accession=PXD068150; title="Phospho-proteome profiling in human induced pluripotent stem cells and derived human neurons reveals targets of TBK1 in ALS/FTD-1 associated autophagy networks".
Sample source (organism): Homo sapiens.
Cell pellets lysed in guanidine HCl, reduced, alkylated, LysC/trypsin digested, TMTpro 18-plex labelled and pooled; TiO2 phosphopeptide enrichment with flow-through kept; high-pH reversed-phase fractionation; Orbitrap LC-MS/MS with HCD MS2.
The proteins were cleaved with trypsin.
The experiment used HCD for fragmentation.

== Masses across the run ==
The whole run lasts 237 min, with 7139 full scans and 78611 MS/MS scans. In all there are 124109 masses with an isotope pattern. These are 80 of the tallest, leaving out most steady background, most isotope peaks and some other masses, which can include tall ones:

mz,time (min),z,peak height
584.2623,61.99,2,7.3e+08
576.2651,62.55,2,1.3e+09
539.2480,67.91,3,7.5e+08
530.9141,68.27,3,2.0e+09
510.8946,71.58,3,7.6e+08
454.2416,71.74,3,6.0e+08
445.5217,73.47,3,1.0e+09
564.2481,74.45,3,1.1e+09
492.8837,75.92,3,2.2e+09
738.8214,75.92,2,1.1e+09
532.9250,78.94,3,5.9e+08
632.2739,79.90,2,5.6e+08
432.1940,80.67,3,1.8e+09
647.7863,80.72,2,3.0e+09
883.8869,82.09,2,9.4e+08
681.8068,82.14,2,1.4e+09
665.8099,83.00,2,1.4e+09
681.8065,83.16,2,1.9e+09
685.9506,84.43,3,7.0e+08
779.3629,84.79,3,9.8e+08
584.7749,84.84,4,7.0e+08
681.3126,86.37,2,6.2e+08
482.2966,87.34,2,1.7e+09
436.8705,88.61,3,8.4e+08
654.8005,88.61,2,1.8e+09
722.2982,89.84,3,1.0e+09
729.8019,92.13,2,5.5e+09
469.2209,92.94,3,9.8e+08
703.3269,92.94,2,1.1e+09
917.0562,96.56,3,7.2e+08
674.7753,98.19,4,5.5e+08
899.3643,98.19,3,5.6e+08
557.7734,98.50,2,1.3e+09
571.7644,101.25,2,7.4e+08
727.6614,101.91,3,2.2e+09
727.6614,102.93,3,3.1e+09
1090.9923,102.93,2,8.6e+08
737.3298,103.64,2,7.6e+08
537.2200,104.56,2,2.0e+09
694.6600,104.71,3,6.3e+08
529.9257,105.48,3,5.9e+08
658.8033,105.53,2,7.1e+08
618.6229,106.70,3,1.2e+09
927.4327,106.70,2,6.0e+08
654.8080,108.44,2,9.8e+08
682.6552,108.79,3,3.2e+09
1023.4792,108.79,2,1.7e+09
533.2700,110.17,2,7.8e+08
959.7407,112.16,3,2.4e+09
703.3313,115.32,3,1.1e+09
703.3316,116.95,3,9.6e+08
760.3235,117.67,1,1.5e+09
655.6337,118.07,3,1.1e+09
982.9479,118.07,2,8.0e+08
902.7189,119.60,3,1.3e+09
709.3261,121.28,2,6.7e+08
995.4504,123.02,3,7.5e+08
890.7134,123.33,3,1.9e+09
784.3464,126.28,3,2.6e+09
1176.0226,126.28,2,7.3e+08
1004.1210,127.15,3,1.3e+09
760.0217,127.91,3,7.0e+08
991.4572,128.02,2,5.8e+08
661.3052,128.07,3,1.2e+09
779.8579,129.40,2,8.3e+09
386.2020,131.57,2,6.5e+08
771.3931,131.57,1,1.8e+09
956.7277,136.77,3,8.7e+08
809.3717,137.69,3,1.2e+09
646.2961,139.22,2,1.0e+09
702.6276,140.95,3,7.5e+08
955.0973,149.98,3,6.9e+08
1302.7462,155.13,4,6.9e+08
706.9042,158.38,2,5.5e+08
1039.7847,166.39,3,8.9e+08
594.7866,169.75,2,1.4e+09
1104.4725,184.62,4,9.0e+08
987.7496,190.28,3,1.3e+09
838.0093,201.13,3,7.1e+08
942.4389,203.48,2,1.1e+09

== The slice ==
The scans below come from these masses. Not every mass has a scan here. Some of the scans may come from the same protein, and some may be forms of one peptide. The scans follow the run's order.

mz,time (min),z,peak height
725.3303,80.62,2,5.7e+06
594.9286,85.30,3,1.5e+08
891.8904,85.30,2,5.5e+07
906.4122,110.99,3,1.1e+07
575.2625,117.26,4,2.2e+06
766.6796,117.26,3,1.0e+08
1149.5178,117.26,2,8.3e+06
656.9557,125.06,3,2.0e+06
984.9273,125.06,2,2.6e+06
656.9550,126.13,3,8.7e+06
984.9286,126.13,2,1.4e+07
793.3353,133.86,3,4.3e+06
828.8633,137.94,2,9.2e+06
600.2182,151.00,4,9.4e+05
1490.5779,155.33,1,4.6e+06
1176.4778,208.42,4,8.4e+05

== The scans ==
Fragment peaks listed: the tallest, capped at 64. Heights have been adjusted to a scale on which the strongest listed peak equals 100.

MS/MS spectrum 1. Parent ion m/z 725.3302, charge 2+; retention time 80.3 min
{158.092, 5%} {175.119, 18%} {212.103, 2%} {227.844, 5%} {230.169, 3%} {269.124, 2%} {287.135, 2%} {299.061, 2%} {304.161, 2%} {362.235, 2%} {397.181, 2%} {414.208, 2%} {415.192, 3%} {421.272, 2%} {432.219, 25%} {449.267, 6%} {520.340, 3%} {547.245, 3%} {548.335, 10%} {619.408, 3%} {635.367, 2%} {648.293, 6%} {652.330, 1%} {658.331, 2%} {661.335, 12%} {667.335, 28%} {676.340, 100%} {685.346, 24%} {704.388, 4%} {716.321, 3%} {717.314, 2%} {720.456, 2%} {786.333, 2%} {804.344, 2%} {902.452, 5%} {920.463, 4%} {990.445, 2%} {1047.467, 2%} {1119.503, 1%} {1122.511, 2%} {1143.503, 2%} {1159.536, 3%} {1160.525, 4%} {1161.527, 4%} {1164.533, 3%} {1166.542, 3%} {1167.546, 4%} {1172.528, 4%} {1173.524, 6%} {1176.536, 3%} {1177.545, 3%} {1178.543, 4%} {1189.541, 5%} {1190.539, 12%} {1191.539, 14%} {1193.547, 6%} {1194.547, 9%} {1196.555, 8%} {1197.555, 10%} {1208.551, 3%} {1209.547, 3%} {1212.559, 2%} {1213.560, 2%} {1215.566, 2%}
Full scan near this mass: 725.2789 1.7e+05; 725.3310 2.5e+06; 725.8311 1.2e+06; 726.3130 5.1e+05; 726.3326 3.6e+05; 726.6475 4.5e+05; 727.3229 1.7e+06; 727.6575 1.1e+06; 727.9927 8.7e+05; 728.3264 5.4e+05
What each peak is: 175.119 (y1 +R), 304.161 (y2 +E), 432.219 (y3 +Q), 547.245 (y4 +D), 648.293 (y5 +T), 362.235 (b1 +(+304.21)-G), 449.267 (b2 +S), 548.335 (b3 +V), 635.367 (b4 +S), 158.092 (y1-NH3), 287.135 (y2-NH3), 414.208 (y3-H2O), 415.192 (y3-NH3), 717.314 (y6-H3PO4), 804.344 (y7-H3PO4), 990.445 (y9-H3PO4), 704.388 (b5-H3PO4), 920.463 (b7-H3PO4), 421.272 (a2), 520.340 (a3), 676.340 (precursor-H3PO4^2), 716.321 (precursor-H2O^2)
Assignment: (+304.21)-GSVSS(+79.97)TDQER
ID confidence: firm
Next best: none
Protein: Probable E3 ubiquitin-protein ligase IRF2BPL (IRF2BPL, Q9H1B7)

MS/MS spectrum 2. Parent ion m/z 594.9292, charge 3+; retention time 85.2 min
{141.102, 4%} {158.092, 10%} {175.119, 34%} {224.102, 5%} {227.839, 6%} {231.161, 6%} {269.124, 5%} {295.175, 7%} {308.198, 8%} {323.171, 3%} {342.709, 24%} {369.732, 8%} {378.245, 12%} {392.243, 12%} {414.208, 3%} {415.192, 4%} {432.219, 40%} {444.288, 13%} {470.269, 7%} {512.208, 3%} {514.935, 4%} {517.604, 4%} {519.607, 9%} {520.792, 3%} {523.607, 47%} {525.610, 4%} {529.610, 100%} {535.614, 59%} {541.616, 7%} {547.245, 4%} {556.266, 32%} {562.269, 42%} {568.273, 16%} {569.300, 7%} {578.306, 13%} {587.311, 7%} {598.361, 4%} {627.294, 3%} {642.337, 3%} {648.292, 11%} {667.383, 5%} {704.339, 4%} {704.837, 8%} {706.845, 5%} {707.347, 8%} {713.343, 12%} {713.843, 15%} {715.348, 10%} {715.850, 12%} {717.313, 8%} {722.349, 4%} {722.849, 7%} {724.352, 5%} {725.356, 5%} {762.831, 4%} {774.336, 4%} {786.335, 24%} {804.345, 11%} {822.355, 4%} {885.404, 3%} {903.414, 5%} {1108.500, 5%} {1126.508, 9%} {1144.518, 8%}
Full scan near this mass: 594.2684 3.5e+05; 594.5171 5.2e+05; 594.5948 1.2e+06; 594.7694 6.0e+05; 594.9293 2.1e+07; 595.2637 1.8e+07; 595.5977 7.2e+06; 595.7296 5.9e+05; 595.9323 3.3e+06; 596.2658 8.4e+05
Against scan 1, the neutral mass is about 333.12 Da heavier. The peaks in common include that scan's y1, y3, y4 and y5.
What each peak is: 175.119 (y1 +R), 432.219 (y3 +QE), 547.245 (y4 +D), 648.292 (y5 +T), 231.161 (b1^2 +(+304.21)-R), 308.198 (b3^2 +PG), 158.092 (y1-NH3), 414.208 (y3-H2O), 415.192 (y3-NH3), 717.313 (y6-H3PO4), 804.345 (y7-H3PO4), 903.414 (y8-H3PO4), 598.361 (b3-NH3), 342.709 (b4-H3PO4^2), 392.243 (b5-H3PO4^2), 627.294 (b9-H3PO4^2), 562.269 (precursor-H3PO4^3)
Assignment: (+304.21)-RPGS(+79.97)VSS(+79.97)TDQER
ID confidence: fair
Next best: (+304.21)-RPGS(+79.97)VS(+79.97)STDQER [speculative]
Positional isomers that this scan does not fully resolve.
Protein: Probable E3 ubiquitin-protein ligase IRF2BPL (IRF2BPL, Q9H1B7)

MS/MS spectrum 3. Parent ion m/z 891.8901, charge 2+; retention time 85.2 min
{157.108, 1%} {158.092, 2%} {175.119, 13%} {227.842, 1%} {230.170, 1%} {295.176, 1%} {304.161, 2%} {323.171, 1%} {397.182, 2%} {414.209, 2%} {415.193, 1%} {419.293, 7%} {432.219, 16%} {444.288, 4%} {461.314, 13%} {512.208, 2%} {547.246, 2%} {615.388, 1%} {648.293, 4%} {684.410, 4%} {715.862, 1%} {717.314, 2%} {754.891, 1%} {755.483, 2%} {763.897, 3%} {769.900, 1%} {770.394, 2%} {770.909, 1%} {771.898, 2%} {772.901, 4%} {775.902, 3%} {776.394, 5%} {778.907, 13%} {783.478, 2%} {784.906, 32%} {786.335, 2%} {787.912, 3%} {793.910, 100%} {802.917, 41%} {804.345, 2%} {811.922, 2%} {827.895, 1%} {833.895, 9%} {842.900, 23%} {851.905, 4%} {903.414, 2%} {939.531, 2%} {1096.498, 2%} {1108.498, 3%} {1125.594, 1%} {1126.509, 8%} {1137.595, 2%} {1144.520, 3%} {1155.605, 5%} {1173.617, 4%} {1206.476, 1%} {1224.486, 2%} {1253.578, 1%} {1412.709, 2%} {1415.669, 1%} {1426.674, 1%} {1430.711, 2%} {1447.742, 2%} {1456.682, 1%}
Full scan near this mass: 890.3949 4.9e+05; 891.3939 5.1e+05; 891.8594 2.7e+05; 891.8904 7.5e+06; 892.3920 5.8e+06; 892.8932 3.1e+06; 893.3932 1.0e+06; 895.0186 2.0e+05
Relative to scan 1, this peptide measures about 333.12 Da heavier. The peaks in common include scan 1's y1, y2, y3, y4 and y5.
What each peak is: 175.119 (y1 +R), 304.161 (y2 +E), 432.219 (y3 +Q), 547.246 (y4 +D), 648.293 (y5 +T), 461.314 (b1 +(+304.21)-R), 615.388 (b3 +PG), 157.108 (y1-H2O), 158.092 (y1-NH3), 414.209 (y3-H2O), 415.193 (y3-NH3), 717.314 (y6-H3PO4), 804.345 (y7-H3PO4), 903.414 (y8-H3PO4), 1224.486 (y11-H3PO4), 684.410 (b4-H3PO4), 783.478 (b5-H3PO4), 1253.578 (b9-H3PO4), 842.900 (precursor-H3PO4^2)
Assignment: (+304.21)-RPGS(+79.97)VSS(+79.97)TDQER
ID confidence: fair
Next best: (+304.21)-RPGS(+79.97)VS(+79.97)STDQER [speculative]
Positional isomers that this scan does not fully resolve.
Protein: Probable E3 ubiquitin-protein ligase IRF2BPL (IRF2BPL, Q9H1B7)

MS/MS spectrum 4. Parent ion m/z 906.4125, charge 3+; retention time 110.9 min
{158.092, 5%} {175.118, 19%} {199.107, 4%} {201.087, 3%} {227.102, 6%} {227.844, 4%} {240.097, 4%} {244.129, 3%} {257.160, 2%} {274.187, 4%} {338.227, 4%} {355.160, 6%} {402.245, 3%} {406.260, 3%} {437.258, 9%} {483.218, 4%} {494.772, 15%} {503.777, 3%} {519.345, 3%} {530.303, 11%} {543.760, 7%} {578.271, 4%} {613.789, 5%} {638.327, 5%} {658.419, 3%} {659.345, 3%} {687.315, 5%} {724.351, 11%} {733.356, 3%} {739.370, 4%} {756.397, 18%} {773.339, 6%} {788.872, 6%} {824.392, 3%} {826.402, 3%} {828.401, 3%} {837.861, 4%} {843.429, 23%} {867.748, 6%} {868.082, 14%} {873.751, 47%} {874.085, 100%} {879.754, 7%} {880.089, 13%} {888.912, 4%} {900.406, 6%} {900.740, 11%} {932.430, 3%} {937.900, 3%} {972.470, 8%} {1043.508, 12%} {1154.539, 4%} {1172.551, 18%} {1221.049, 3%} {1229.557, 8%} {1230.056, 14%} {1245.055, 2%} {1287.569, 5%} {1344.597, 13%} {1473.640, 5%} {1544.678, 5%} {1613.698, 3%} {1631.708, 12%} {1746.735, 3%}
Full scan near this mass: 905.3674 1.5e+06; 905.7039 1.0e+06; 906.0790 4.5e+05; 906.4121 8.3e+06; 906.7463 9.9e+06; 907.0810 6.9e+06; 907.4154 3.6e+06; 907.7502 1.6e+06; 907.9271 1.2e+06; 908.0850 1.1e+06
What each peak is: 175.118 (y1 +R), 274.187 (y2 +V), 402.245 (y3 +Q), 530.303 (y4 +Q), 659.345 (y5 +E), 756.397 (y6 +P), 843.429 (y7 +S), 972.470 (y8 +E), 1043.508 (y9 +A), 1172.551 (y10 +E), 1287.569 (y11 +D), 1344.597 (y12 +G), 1473.640 (y13 +E), 1544.678 (y14 +A), 1631.708 (y15 +S), 1746.735 (y16 +D), 406.260 (b1 +(+304.21)-T), 519.345 (b2 +L), 338.227 (b3^2 +R), 543.760 (b6^2 +ES(+79.97)D), 687.315 (b9^2 +SAE), 773.339 (b11^2 +GD), 837.861 (b12^2 +E), 937.900 (b14^2 +AE), 158.092 (y1-NH3), 257.160 (y2-NH3), 739.370 (y6-NH3), 826.402 (y7-NH3), 1154.539 (y10-H2O), 1613.698 (y15-H2O), 658.419 (b3-NH3), 437.258 (b5-H3PO4^2), 494.772 (b6-H3PO4^2), 578.271 (b7-H2O^2), 613.789 (b8-H2O^2), 638.327 (b9-H3PO4^2), 724.351 (b11-H3PO4^2), 788.872 (b12-H3PO4^2), 824.392 (b13-H3PO4^2), 888.912 (b14-H3PO4^2), 932.430 (b15-H3PO4^2), 873.751 (precursor-H3PO4^3), 900.406 (precursor-H2O^3), 900.740 (precursor-NH3^3), 199.107 (PE-CO internal), 201.087 (AE internal), 227.102 (PE internal), 355.160 (PEQ internal), 483.218 (PEQQ internal), 874.085 (precursor-H3PO4^3 iso1)
Assignment: (+304.21)-TLRES(+79.97)DSAEGDEAESPEQQVR
ID confidence: firm
Next best: none
Protein: DENN domain-containing protein 1A (DENND1A, Q8TEH3)

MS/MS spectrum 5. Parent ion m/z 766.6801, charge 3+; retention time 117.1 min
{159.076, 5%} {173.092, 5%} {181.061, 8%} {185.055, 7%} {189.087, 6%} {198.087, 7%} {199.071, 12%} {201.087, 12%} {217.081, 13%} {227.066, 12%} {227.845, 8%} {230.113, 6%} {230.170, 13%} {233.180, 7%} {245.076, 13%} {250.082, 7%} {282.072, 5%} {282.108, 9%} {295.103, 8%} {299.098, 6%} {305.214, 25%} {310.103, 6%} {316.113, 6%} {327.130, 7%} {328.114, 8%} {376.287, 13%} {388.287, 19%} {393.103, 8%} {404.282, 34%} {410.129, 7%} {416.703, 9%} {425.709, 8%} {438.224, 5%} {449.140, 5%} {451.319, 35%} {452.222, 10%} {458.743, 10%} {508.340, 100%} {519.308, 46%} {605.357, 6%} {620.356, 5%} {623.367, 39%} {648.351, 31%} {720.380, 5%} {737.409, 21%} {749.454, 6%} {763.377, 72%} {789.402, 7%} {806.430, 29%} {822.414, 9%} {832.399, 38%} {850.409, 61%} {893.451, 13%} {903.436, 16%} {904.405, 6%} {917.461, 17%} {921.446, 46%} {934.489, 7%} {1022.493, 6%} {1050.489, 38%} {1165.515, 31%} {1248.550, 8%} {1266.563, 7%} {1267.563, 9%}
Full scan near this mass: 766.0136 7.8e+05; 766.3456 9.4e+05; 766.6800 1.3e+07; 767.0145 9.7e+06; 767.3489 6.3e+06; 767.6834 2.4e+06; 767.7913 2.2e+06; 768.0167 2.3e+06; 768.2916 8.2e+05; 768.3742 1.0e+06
What each peak is: 451.319 (y1 +K(+304.21)), 508.340 (y2 +G), 623.367 (y3 +D), 737.409 (y4 +N), 904.405 (y5 +S(+79.97)), 1248.550 (y8 +DTQ), 404.282 (b1 +(+304.21)-V), 519.308 (b2 +D), 648.351 (b3 +E), 763.377 (b4 +D), 850.409 (b5 +S), 921.446 (b6 +A), 1050.489 (b7 +E), 1165.515 (b8 +D), 1266.563 (b9 +T), 605.357 (y3-H2O), 720.380 (y4-NH3), 806.430 (y5-H3PO4), 934.489 (y6-H3PO4), 832.399 (b5-H2O), 903.436 (b6-H2O), 376.287 (a1), 620.356 (a3), 822.414 (a5), 893.451 (a6), 1022.493 (a7), 159.076 (SA internal), 173.092 (AE-CO internal), 189.087 (DT-CO internal), 199.071 (DT-H2O internal), 201.087 (AE internal), 217.081 (DT internal), 227.066 (DE-H2O internal), 230.113 (TQ internal), 245.076 (DE internal), 316.113 (AED internal), 305.214 (whole tag), 1267.563 (b9 iso1)
Assignment: (+304.21)-VDEDSAEDTQS(+79.97)NDGK(+304.21)
ID confidence: firm
Next best: none
Protein: STE20-like serine/threonine-protein kinase (SLK, Q9H2G2)

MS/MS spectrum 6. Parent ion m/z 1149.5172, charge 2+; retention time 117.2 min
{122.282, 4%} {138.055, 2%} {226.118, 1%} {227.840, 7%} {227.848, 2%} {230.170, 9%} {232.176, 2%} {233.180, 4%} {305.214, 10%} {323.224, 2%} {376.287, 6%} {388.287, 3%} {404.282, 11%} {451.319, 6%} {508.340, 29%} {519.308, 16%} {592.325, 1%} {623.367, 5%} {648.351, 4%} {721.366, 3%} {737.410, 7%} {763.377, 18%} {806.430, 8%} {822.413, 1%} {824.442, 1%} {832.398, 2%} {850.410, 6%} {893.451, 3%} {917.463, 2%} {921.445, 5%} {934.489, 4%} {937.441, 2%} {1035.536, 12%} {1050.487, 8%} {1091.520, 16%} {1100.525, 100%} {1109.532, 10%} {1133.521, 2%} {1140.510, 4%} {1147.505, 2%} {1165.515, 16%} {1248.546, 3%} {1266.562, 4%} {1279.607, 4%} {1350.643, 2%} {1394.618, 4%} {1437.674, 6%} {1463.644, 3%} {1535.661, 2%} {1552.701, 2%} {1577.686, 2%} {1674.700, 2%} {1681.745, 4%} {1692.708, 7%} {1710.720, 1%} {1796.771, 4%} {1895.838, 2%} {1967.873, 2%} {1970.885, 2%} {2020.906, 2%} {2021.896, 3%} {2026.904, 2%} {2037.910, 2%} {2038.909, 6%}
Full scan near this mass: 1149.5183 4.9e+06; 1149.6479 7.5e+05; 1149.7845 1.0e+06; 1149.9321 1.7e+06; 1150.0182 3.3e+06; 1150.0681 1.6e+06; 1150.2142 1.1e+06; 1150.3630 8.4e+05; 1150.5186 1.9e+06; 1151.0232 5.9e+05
Same neutral mass as scan 5, at another charge and at about the same time. Recurring here: that scan's b7, b8, b9, y1, y2, y3, y4 and y8.
What each peak is: 451.319 (y1 +K(+304.21)), 508.340 (y2 +G), 623.367 (y3 +D), 737.410 (y4 +N), 1133.521 (y7 +TQS(+79.97)), 1248.546 (y8 +D), 1535.661 (y11 +SAE), 404.282 (b1 +(+304.21)-V), 519.308 (b2 +D), 648.351 (b3 +E), 763.377 (b4 +D), 850.410 (b5 +S), 921.445 (b6 +A), 1050.487 (b7 +E), 1165.515 (b8 +D), 1266.562 (b9 +T), 1394.618 (b10 +Q), 806.430 (y5-H3PO4), 934.489 (y6-H3PO4), 1035.536 (y7-H3PO4), 1279.607 (y9-H3PO4), 1350.643 (y10-H3PO4), 1437.674 (y11-H3PO4), 1552.701 (y12-H3PO4), 1681.745 (y13-H3PO4), 1796.771 (y14-H3PO4), 832.398 (b5-H2O), 1147.505 (b8-H2O), 1463.644 (b11-H3PO4), 1577.686 (b12-H3PO4), 1692.708 (b13-H3PO4), 376.287 (a1), 822.413 (a5), 893.451 (a6), 1100.525 (precursor-H3PO4^2), 1140.510 (precursor-H2O^2), 305.214 (whole tag)
Assignment: (+304.21)-VDEDSAEDTQS(+79.97)NDGK(+304.21)
ID confidence: firm
Next best: none
Protein: STE20-like serine/threonine-protein kinase (SLK, Q9H2G2)

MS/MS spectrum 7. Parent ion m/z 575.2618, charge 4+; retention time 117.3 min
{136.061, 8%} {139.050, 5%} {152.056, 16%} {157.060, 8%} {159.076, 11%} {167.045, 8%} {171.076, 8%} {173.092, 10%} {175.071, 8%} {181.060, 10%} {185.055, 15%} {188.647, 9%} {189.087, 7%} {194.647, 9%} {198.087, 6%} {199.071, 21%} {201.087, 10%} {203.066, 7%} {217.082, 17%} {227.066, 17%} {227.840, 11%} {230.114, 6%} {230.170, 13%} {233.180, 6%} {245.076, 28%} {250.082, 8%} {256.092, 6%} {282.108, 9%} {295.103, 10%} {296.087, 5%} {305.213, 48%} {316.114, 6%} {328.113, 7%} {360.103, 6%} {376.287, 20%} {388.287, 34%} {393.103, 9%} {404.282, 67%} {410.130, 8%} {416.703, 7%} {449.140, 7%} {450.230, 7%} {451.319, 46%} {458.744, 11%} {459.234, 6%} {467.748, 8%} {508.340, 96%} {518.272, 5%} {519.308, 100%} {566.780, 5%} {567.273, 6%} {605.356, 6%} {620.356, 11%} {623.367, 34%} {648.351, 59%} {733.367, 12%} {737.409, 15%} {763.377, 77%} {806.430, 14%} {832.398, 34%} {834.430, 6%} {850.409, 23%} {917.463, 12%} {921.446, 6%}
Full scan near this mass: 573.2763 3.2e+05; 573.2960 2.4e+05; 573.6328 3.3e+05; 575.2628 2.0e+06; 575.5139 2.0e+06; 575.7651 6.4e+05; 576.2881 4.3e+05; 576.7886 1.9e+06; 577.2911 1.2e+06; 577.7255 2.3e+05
The same neutral mass as scan 5, in a different charge state and at about the same time. Shared peaks include that scan's b3, b4, b5, b6, y1, y2, y3 and y4.
What each peak is: 451.319 (y1 +K(+304.21)), 508.340 (y2 +G), 623.367 (y3 +D), 737.409 (y4 +N), 404.282 (b1 +(+304.21)-V), 519.308 (b2 +D), 648.351 (b3 +E), 763.377 (b4 +D), 850.409 (b5 +S), 921.446 (b6 +A), 605.356 (y3-H2O), 806.430 (y5-H3PO4), 467.748 (y6-H3PO4^2), 518.272 (y7-H3PO4^2), 832.398 (b5-H2O), 376.287 (a1), 620.356 (a3), 159.076 (SA internal), 173.092 (AE-CO internal), 175.071 (DS-CO internal), 185.055 (DS-H2O internal), 189.087 (DT-CO internal), 199.071 (DT-H2O internal), 201.087 (AE internal), 203.066 (DS internal), 217.082 (DT internal), 227.066 (DE-H2O internal), 230.114 (TQ internal), 245.076 (DE internal), 316.114 (AED internal), 360.103 (DED internal), 305.213 (whole tag)
Assignment: (+304.21)-VDEDSAEDTQS(+79.97)NDGK(+304.21)
ID confidence: firm
Next best: none
Protein: STE20-like serine/threonine-protein kinase (SLK, Q9H2G2)

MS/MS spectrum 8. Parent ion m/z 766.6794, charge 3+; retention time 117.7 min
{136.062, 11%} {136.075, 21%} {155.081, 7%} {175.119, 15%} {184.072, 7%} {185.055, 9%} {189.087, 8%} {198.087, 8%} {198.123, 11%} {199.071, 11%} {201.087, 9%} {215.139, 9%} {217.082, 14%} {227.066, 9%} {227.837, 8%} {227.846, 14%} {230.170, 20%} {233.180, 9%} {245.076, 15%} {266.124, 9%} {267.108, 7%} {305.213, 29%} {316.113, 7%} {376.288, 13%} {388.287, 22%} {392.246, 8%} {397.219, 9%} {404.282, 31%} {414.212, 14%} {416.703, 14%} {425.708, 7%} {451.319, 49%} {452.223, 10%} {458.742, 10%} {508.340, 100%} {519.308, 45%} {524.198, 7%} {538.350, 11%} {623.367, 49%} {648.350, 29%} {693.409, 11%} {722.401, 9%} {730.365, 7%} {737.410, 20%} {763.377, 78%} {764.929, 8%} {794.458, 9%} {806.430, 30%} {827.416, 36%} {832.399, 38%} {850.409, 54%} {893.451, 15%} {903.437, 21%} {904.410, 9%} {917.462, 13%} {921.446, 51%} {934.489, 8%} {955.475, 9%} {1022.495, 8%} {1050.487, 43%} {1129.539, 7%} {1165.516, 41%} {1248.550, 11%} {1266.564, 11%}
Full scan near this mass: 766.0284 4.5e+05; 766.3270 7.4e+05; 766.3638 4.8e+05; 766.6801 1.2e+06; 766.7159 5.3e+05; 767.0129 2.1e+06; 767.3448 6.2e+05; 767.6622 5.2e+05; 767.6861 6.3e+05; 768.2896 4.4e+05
The same neutral mass as scan 7, in a different charge state and at about the same time. Recurring here: scan 7's b3, b4, b5, b6, y1, y2, y3 and y4.
What each peak is: 451.319 (y1 +K(+304.21)), 508.340 (y2 +G), 623.367 (y3 +D), 737.410 (y4 +N), 904.410 (y5 +S(+79.97)), 1248.550 (y8 +DTQ), 404.282 (b1 +(+304.21)-V), 519.308 (b2 +D), 648.350 (b3 +E), 763.377 (b4 +D), 850.409 (b5 +S), 921.446 (b6 +A), 1050.487 (b7 +E), 1165.516 (b8 +D), 1266.564 (b9 +T), 806.430 (y5-H3PO4), 934.489 (y6-H3PO4), 832.399 (b5-H2O), 903.437 (b6-H2O), 376.288 (a1), 893.451 (a6), 1022.495 (a7), 189.087 (DT-CO internal), 199.071 (DT-H2O internal), 201.087 (AE internal), 217.082 (DT internal), 227.066 (DE-H2O internal), 245.076 (DE internal), 316.113 (AED internal), 305.213 (whole tag)
Assignment: (+304.21)-VDEDSAEDTQS(+79.97)NDGK(+304.21)
ID confidence: firm
Next best: none
Protein: STE20-like serine/threonine-protein kinase (SLK, Q9H2G2)

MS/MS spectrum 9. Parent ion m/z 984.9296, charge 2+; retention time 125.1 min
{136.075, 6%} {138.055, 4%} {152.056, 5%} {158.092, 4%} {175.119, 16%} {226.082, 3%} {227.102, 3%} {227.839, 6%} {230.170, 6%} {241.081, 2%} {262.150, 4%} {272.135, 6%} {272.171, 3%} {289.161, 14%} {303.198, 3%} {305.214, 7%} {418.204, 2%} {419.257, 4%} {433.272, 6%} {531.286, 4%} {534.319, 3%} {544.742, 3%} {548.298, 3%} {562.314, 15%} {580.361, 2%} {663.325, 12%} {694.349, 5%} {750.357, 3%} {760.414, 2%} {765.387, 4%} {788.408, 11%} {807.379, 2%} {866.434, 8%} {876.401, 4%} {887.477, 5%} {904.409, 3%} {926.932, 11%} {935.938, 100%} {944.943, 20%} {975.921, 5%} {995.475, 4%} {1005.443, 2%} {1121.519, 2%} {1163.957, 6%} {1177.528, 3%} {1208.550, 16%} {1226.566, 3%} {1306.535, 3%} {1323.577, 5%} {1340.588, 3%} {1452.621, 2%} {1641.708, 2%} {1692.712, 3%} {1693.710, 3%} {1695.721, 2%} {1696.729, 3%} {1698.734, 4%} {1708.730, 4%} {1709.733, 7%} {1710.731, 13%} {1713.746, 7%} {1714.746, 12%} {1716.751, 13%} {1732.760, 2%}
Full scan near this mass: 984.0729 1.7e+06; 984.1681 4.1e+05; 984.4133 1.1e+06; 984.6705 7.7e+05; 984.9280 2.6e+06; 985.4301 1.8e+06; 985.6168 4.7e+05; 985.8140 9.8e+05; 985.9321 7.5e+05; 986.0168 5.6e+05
What each peak is: 175.119 (y1 +R), 289.161 (y2 +N), 418.204 (y3 +E), 531.286 (y4 +L), 694.349 (y5 +Y), 765.387 (y6 +A), 866.434 (y7 +T), 995.475 (y8 +E), 1306.535 (y11 +SGS(+79.97)), 419.257 (b1 +(+304.21)-N), 548.298 (b2 +E), 663.325 (b3 +D), 750.357 (b4 +S), 807.379 (b5 +G), 158.092 (y1-NH3), 272.135 (y2-NH3), 1121.519 (y10-H3PO4), 1208.550 (y11-H3PO4), 1323.577 (y12-H3PO4), 1452.621 (y13-H3PO4), 876.401 (b6-H3PO4), 1005.443 (b7-H3PO4), 1177.528 (b9-H3PO4), 1340.588 (b10-H3PO4), 935.938 (precursor-H3PO4^2), 975.921 (precursor-H2O^2), 136.075 (imm(Y)), 305.214 (whole tag)
Assignment: (+304.21)-NEDSGS(+79.97)ETAYLENR
ID confidence: firm
Next best: none
Protein: Coiled-coil domain-containing protein 14 (CCDC14, Q49A88)

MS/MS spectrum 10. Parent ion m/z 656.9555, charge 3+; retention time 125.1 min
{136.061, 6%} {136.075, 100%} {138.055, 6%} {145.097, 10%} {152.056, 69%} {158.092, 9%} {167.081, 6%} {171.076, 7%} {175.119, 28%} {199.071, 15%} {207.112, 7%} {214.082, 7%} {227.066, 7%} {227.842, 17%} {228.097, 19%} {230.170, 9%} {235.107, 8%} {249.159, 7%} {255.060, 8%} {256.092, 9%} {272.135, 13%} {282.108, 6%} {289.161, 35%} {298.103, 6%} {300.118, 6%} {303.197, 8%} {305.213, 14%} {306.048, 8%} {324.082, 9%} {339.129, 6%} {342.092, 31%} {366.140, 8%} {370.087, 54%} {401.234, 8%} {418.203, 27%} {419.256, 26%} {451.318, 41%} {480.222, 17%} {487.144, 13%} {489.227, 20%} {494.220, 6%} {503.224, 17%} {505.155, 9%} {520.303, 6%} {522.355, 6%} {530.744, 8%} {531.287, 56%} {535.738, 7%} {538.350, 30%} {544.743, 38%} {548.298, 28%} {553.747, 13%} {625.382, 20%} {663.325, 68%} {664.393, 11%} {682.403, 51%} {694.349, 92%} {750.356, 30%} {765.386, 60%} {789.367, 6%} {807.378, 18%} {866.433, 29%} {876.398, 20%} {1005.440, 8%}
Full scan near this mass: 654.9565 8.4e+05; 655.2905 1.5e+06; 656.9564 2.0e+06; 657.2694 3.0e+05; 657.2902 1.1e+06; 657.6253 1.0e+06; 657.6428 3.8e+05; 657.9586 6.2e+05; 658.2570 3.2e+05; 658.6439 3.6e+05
The same neutral mass as scan 9, in a different charge state and at about the same time. Shared peaks include that scan's b5, y1, y2, y3, y4, y5, y6 and y7.
What each peak is: 175.119 (y1 +R), 289.161 (y2 +N), 418.203 (y3 +E), 531.287 (y4 +L), 694.349 (y5 +Y), 765.386 (y6 +A), 866.433 (y7 +T), 419.256 (b1 +(+304.21)-N), 548.298 (b2 +E), 663.325 (b3 +D), 750.356 (b4 +S), 807.378 (b5 +G), 158.092 (y1-NH3), 272.135 (y2-NH3), 789.367 (b5-H2O), 876.398 (b6-H3PO4), 1005.440 (b7-H3PO4), 520.303 (a2), 207.112 (AY-CO internal), 235.107 (AY internal), 136.075 (imm(Y)), 305.213 (whole tag)
Assignment: (+304.21)-NEDSGS(+79.97)ETAYLENR
ID confidence: firm
Next best: none
Protein: Coiled-coil domain-containing protein 14 (CCDC14, Q49A88)

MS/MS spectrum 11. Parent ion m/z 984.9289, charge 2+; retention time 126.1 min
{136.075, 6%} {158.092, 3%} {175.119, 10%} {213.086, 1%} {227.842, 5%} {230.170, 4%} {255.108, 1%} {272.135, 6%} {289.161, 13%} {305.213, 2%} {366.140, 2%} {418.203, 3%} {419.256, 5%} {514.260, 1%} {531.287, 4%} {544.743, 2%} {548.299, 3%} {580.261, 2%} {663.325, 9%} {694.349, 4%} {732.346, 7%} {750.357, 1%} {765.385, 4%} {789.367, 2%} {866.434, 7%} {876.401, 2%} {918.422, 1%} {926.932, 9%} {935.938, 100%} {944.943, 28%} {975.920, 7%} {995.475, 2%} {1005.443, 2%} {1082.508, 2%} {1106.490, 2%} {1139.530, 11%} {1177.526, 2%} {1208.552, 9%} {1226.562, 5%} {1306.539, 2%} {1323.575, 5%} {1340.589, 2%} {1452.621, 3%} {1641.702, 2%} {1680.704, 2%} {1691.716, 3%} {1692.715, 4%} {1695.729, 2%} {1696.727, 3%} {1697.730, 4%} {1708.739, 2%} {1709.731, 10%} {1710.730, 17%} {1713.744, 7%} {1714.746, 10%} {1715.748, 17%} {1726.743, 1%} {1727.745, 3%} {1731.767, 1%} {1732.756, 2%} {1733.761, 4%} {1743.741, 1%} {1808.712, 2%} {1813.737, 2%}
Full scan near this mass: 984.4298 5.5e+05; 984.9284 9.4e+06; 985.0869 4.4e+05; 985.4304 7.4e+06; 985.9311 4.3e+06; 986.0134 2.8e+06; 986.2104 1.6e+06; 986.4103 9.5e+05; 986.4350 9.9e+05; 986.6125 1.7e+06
Same precursor as scan 9. A modification may sit on another residue here, which would move the fragments between the two sites. Shared peaks include that scan's y2, y3, y4, y5, y6, y7, y8 and y11.
What each peak is: 175.119 (y1 +R), 289.161 (y2 +N), 418.203 (y3 +E), 531.287 (y4 +L), 694.349 (y5 +Y), 765.385 (y6 +A), 866.434 (y7 +T), 995.475 (y8 +E), 1082.508 (y9 +S), 1139.530 (y10 +G), 1306.539 (y11 +S(+79.97)), 419.256 (b1 +(+304.21)-N), 548.299 (b2 +E), 663.325 (b3 +D), 1680.704 (b12), 158.092 (y1-NH3), 272.135 (y2-NH3), 514.260 (y4-NH3), 1208.552 (y11-H3PO4), 1323.575 (y12-H3PO4), 1452.621 (y13-H3PO4), 732.346 (b4-H3PO4), 789.367 (b5-H3PO4), 876.401 (b6-H3PO4), 1005.443 (b7-H3PO4), 1106.490 (b8-H3PO4), 1177.526 (b9-H3PO4), 1340.589 (b10-H3PO4), 935.938 (precursor-H3PO4^2), 975.920 (precursor-H2O^2), 136.075 (imm(Y)), 305.213 (whole tag)
Assignment: (+304.21)-NEDS(+79.97)GSETAYLENR
ID confidence: firm
Next best: none
Protein: Coiled-coil domain-containing protein 14 (CCDC14, Q49A88)

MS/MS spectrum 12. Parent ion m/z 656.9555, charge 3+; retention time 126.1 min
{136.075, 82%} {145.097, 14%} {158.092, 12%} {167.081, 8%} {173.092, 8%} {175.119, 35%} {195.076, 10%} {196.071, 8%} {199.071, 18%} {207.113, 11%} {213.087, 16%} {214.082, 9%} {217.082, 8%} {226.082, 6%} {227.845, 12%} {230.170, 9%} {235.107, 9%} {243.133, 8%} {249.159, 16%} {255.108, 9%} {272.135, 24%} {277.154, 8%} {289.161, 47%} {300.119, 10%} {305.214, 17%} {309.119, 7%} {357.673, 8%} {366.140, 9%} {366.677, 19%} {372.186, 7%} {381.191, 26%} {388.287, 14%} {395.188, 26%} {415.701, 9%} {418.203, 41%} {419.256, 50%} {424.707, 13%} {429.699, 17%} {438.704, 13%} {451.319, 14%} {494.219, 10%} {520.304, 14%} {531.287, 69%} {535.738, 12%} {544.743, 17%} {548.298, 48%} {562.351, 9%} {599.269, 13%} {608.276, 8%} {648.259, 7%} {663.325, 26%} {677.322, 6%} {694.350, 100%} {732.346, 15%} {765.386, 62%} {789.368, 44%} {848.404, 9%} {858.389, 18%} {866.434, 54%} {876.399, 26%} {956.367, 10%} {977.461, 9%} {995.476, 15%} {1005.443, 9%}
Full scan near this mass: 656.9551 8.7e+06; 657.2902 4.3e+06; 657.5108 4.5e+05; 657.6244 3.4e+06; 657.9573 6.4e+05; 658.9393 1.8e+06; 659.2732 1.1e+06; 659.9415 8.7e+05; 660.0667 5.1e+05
Same precursor as scan 10. A modification may sit on another residue here, which would move the fragments between the two sites. The peaks in common include scan 10's b3, y1, y2, y3, y4, y5, y6 and y7.
What each peak is: 175.119 (y1 +R), 289.161 (y2 +N), 418.203 (y3 +E), 531.287 (y4 +L), 694.350 (y5 +Y), 765.386 (y6 +A), 866.434 (y7 +T), 995.476 (y8 +E), 419.256 (b1 +(+304.21)-N), 548.298 (b2 +E), 663.325 (b3 +D), 158.092 (y1-NH3), 272.135 (y2-NH3), 677.322 (y5-NH3), 977.461 (y8-H2O), 732.346 (b4-H3PO4), 789.368 (b5-H3PO4), 876.399 (b6-H3PO4), 956.367 (b6-H2O), 1005.443 (b7-H3PO4), 520.304 (a2), 145.097 (TA-CO internal), 173.092 (TA internal), 199.071 (SE-H2O internal), 207.113 (AY-CO internal), 217.082 (SE internal), 235.107 (AY internal), 243.133 (LE internal), 249.159 (YL-CO internal), 277.154 (YL internal), 136.075 (imm(Y)), 305.214 (whole tag)
Assignment: (+304.21)-NEDS(+79.97)GSETAYLENR
ID confidence: firm
Next best: none
Protein: Coiled-coil domain-containing protein 14 (CCDC14, Q49A88)

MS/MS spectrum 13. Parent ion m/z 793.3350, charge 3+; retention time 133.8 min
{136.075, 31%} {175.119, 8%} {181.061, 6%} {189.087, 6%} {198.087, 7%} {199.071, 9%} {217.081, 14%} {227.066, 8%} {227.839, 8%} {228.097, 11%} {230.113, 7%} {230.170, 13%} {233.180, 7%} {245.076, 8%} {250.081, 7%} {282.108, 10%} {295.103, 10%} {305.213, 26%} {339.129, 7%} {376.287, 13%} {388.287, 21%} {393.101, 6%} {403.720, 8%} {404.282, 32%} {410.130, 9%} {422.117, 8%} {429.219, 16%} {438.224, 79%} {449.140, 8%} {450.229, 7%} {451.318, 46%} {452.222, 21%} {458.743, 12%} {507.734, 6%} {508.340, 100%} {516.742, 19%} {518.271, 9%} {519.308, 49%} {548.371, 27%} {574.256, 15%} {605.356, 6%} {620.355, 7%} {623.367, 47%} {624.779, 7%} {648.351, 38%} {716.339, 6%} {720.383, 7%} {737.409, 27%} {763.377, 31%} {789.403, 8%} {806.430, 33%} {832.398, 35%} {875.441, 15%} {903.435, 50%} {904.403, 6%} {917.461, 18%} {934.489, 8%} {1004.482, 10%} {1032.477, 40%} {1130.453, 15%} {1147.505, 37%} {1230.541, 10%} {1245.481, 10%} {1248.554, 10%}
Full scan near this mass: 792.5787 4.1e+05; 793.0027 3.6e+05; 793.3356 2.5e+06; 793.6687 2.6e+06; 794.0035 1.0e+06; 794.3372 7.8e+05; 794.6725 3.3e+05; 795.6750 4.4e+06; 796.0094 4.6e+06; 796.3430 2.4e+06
Against scan 6, this peptide measures about 79.96 Da heavier. Shared peaks include that scan's b1, b2, b3, b4, y1, y2, y3 and y4. Shifted by that mass: that scan's b7 to 1130.453, b8 to 1245.481.
What each peak is: 451.318 (y1 +K(+304.21)), 508.340 (y2 +G), 623.367 (y3 +D), 737.409 (y4 +N), 904.403 (y5 +S(+79.97)), 624.779 (y8^2 +DTQ), 404.282 (b1 +(+304.21)-V), 519.308 (b2 +D), 648.351 (b3 +E), 763.377 (b4 +D), 1130.453 (b7 +S(+79.97)AE), 1245.481 (b8 +D), 605.356 (y3-H2O), 720.383 (y4-NH3), 806.430 (y5-H3PO4), 403.720 (y5-H3PO4^2), 934.489 (y6-H3PO4), 507.734 (y6-H2O^2), 518.271 (y7-H3PO4^2), 832.398 (b5-H3PO4), 903.435 (b6-H3PO4), 1147.505 (b8-H3PO4), 376.287 (a1), 620.355 (a3), 189.087 (DT-CO internal), 199.071 (DT-H2O internal), 217.081 (DT internal), 227.066 (DE-H2O internal), 230.113 (TQ internal), 245.076 (DE internal), 305.213 (whole tag)
Assignment: (+304.21)-VDEDS(+79.97)AEDTQS(+79.97)NDGK(+304.21)
ID confidence: firm
Next best: none
Protein: STE20-like serine/threonine-protein kinase (SLK, Q9H2G2)

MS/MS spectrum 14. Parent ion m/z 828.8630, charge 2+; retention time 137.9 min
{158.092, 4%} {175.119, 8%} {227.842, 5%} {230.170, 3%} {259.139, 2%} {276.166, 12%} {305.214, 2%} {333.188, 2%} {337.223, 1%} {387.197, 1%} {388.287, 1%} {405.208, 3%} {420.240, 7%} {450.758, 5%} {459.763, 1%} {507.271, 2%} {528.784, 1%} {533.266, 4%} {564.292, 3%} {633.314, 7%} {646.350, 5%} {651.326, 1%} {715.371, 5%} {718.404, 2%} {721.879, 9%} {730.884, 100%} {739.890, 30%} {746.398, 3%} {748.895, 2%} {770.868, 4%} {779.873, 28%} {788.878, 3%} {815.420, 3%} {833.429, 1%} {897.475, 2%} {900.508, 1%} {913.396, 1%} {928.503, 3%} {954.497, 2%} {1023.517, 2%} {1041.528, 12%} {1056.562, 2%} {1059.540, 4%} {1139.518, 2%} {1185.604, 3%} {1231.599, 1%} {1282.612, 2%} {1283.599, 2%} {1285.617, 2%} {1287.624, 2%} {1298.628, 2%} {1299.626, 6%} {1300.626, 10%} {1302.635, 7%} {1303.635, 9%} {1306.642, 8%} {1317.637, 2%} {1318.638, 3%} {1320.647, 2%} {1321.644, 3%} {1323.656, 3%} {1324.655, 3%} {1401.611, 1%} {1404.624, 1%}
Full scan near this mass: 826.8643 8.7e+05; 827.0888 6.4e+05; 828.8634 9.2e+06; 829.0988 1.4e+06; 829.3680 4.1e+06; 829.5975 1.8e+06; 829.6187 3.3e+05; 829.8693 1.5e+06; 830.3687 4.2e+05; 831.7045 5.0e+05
What each peak is: 175.119 (y1 +R), 276.166 (y2 +T), 405.208 (y3 +E), 533.266 (y4 +Q), 646.350 (y5 +L), 420.240 (b1 +(+304.21)-D), 507.271 (b2 +S), 564.292 (b3 +G), 158.092 (y1-NH3), 259.139 (y2-NH3), 387.197 (y3-H2O), 715.371 (y6-H3PO4), 633.314 (b4-H3PO4), 746.398 (b5-H3PO4), 913.396 (b6-H3PO4), 779.873 (precursor-H3PO4^2), 305.214 (whole tag)
Assignment: (+304.21)-DSGS(+79.97)IS(+79.97)LQETR
ID confidence: firm
Next best: none
Protein: STE20-like serine/threonine-protein kinase (SLK, Q9H2G2)

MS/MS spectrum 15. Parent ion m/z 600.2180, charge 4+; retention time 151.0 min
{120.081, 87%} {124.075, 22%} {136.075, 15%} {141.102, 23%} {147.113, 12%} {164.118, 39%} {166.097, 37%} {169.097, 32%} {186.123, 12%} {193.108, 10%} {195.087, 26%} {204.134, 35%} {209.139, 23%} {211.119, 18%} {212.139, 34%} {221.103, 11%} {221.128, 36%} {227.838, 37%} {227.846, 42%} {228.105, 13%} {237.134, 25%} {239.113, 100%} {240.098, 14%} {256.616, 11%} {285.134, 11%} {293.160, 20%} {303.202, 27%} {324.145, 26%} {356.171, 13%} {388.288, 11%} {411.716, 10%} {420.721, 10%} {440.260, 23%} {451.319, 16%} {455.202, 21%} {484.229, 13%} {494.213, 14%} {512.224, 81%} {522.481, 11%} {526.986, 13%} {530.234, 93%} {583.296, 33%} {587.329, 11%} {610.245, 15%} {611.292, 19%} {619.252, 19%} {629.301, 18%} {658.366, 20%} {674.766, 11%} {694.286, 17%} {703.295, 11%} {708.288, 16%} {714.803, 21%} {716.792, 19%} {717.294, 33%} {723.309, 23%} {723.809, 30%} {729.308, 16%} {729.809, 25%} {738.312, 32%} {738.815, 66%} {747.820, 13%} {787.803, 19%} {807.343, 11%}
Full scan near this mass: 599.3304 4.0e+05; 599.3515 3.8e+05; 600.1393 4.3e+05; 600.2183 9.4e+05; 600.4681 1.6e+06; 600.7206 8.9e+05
What each peak is: none
Assignment: no confident match

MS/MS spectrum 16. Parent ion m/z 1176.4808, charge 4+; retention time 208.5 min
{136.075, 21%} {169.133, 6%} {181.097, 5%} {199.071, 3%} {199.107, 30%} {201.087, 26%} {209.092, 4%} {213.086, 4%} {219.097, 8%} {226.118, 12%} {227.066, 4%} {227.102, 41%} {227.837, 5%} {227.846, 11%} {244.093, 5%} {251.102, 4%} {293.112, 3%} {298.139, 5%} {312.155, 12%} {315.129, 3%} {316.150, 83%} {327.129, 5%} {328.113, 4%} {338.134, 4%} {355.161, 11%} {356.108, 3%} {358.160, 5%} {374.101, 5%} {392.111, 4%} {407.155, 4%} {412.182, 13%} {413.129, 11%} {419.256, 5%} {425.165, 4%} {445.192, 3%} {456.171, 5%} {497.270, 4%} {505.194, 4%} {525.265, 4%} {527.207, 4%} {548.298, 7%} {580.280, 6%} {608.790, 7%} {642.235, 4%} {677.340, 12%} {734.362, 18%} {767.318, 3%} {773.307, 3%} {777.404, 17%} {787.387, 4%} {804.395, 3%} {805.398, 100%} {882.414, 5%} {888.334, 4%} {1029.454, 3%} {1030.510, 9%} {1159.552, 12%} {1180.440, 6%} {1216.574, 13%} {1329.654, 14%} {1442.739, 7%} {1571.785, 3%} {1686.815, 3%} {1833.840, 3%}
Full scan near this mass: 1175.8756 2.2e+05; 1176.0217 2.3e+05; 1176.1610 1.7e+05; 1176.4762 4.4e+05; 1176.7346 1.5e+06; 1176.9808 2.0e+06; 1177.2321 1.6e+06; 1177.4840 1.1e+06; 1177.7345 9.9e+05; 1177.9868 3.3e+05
What each peak is: 219.097 (y2 +EA), 316.150 (y3 +P), 445.192 (y4 +E), 419.256 (b1 +(+304.21)-N), 548.298 (b2 +E), 677.340 (b3 +E), 734.362 (b4 +G), 805.398 (b5 +A), 1030.510 (b7 +PQ), 1159.552 (b8 +E), 1216.574 (b9 +G), 1329.654 (b10 +I), 1442.739 (b11 +L), 1571.785 (b12 +E), 1686.815 (b13 +D), 1833.840 (b14 +M(+15.99)), 201.087 (y2-H2O), 298.139 (y3-H2O), 787.387 (b5-H2O), 777.404 (a5), 199.107 (EP-CO internal), 209.092 (EP-H2O internal), 213.086 (DP internal), 226.118 (PQ internal), 227.102 (EP internal), 244.093 (NE internal), 293.112 (YE internal), 312.155 (PVD internal), 315.129 (QEG internal), 327.129 (PDN internal), 328.113 (DPD internal), 355.161 (PQE internal), 358.160 (LED internal), 374.101 (EDM(+15.99)-H2O internal), 392.111 (EDM(+15.99) internal), 407.155 (YQD internal), 412.182 (PQEG internal), 456.171 (PDNE internal), 505.194 (LEDM(+15.99) internal), 525.265 (PQEGI internal), 527.207 (PDNEA internal), 136.075 (imm(Y))
Assignment: (+304.21)-NEEGAPQEGILEDM(+15.99)PVDPDNEAYEM(+15.99)PS(+79.97)EEGYQDYEPEA
ID confidence: tentative
Next best: (+304.21)-NEEGAPQEGILEDM(+15.99)PVDPDNEAYEM(+15.99)PSEEGY(+79.97)QDYEPEA [speculative]; (+304.21)-NEEGAPQEGILEDM(+15.99)PVDPDNEAYEM(+15.99)PSEEGYQDY(+79.97)EPEA [speculative]; (+304.21)-NEEGAPQEGILEDM(+15.99)PVDPDNEAY(+79.97)EM(+15.99)PSEEGYQDYEPEA [speculative]
Positional isomers that this scan does not fully resolve.
Protein: Alpha-synuclein (SNCA, P37840)

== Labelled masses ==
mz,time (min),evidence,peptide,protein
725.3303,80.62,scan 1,(+304.21)-GSVSS(+79.97)TDQER,IRF2BPL
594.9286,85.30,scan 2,(+304.21)-RPGS(+79.97)VSS(+79.97)TDQER (site uncertain),IRF2BPL
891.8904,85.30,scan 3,(+304.21)-RPGS(+79.97)VSS(+79.97)TDQER (site uncertain),IRF2BPL
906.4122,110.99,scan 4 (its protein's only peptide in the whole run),(+304.21)-TLRES(+79.97)DSAEGDEAESPEQQVR,DENND1A (rests on one peptide)
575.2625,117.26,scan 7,(+304.21)-VDEDSAEDTQS(+79.97)NDGK(+304.21),SLK
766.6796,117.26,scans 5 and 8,(+304.21)-VDEDSAEDTQS(+79.97)NDGK(+304.21),SLK
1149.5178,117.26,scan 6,(+304.21)-VDEDSAEDTQS(+79.97)NDGK(+304.21),SLK
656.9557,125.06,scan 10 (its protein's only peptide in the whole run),(+304.21)-NEDSGS(+79.97)ETAYLENR,CCDC14 (rests on one peptide)
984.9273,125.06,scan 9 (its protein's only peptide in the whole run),(+304.21)-NEDSGS(+79.97)ETAYLENR,CCDC14 (rests on one peptide)
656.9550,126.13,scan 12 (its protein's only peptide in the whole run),(+304.21)-NEDS(+79.97)GSETAYLENR,CCDC14 (rests on one peptide)
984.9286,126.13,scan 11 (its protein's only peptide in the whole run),(+304.21)-NEDS(+79.97)GSETAYLENR,CCDC14 (rests on one peptide)
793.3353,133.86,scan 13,(+304.21)-VDEDS(+79.97)AEDTQS(+79.97)NDGK(+304.21),SLK
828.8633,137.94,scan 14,(+304.21)-DSGS(+79.97)IS(+79.97)LQETR,SLK
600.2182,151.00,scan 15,not assigned,-
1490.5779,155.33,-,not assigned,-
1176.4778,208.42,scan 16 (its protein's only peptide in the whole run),(+304.21)-NEEGAPQEGILEDM(+15.99)PVDPDNEAYEM(+15.99)PS(+79.97)EEGYQDYEPEA (site uncertain),SNCA (rests on one peptide)

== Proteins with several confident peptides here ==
- Scans 1, 2 and 3: 2 peptides of Probable E3 ubiquitin-protein ligase IRF2BPL (IRF2BPL, Q9H1B7). These scans cover residues 331-342 of its 796 residues.
- Scans 5, 6, 7, 8, 13 and 14: 2 peptides of STE20-like serine/threonine-protein kinase (SLK, Q9H2G2). These scans cover residues 561-575 and 776-786 of its 1235 residues.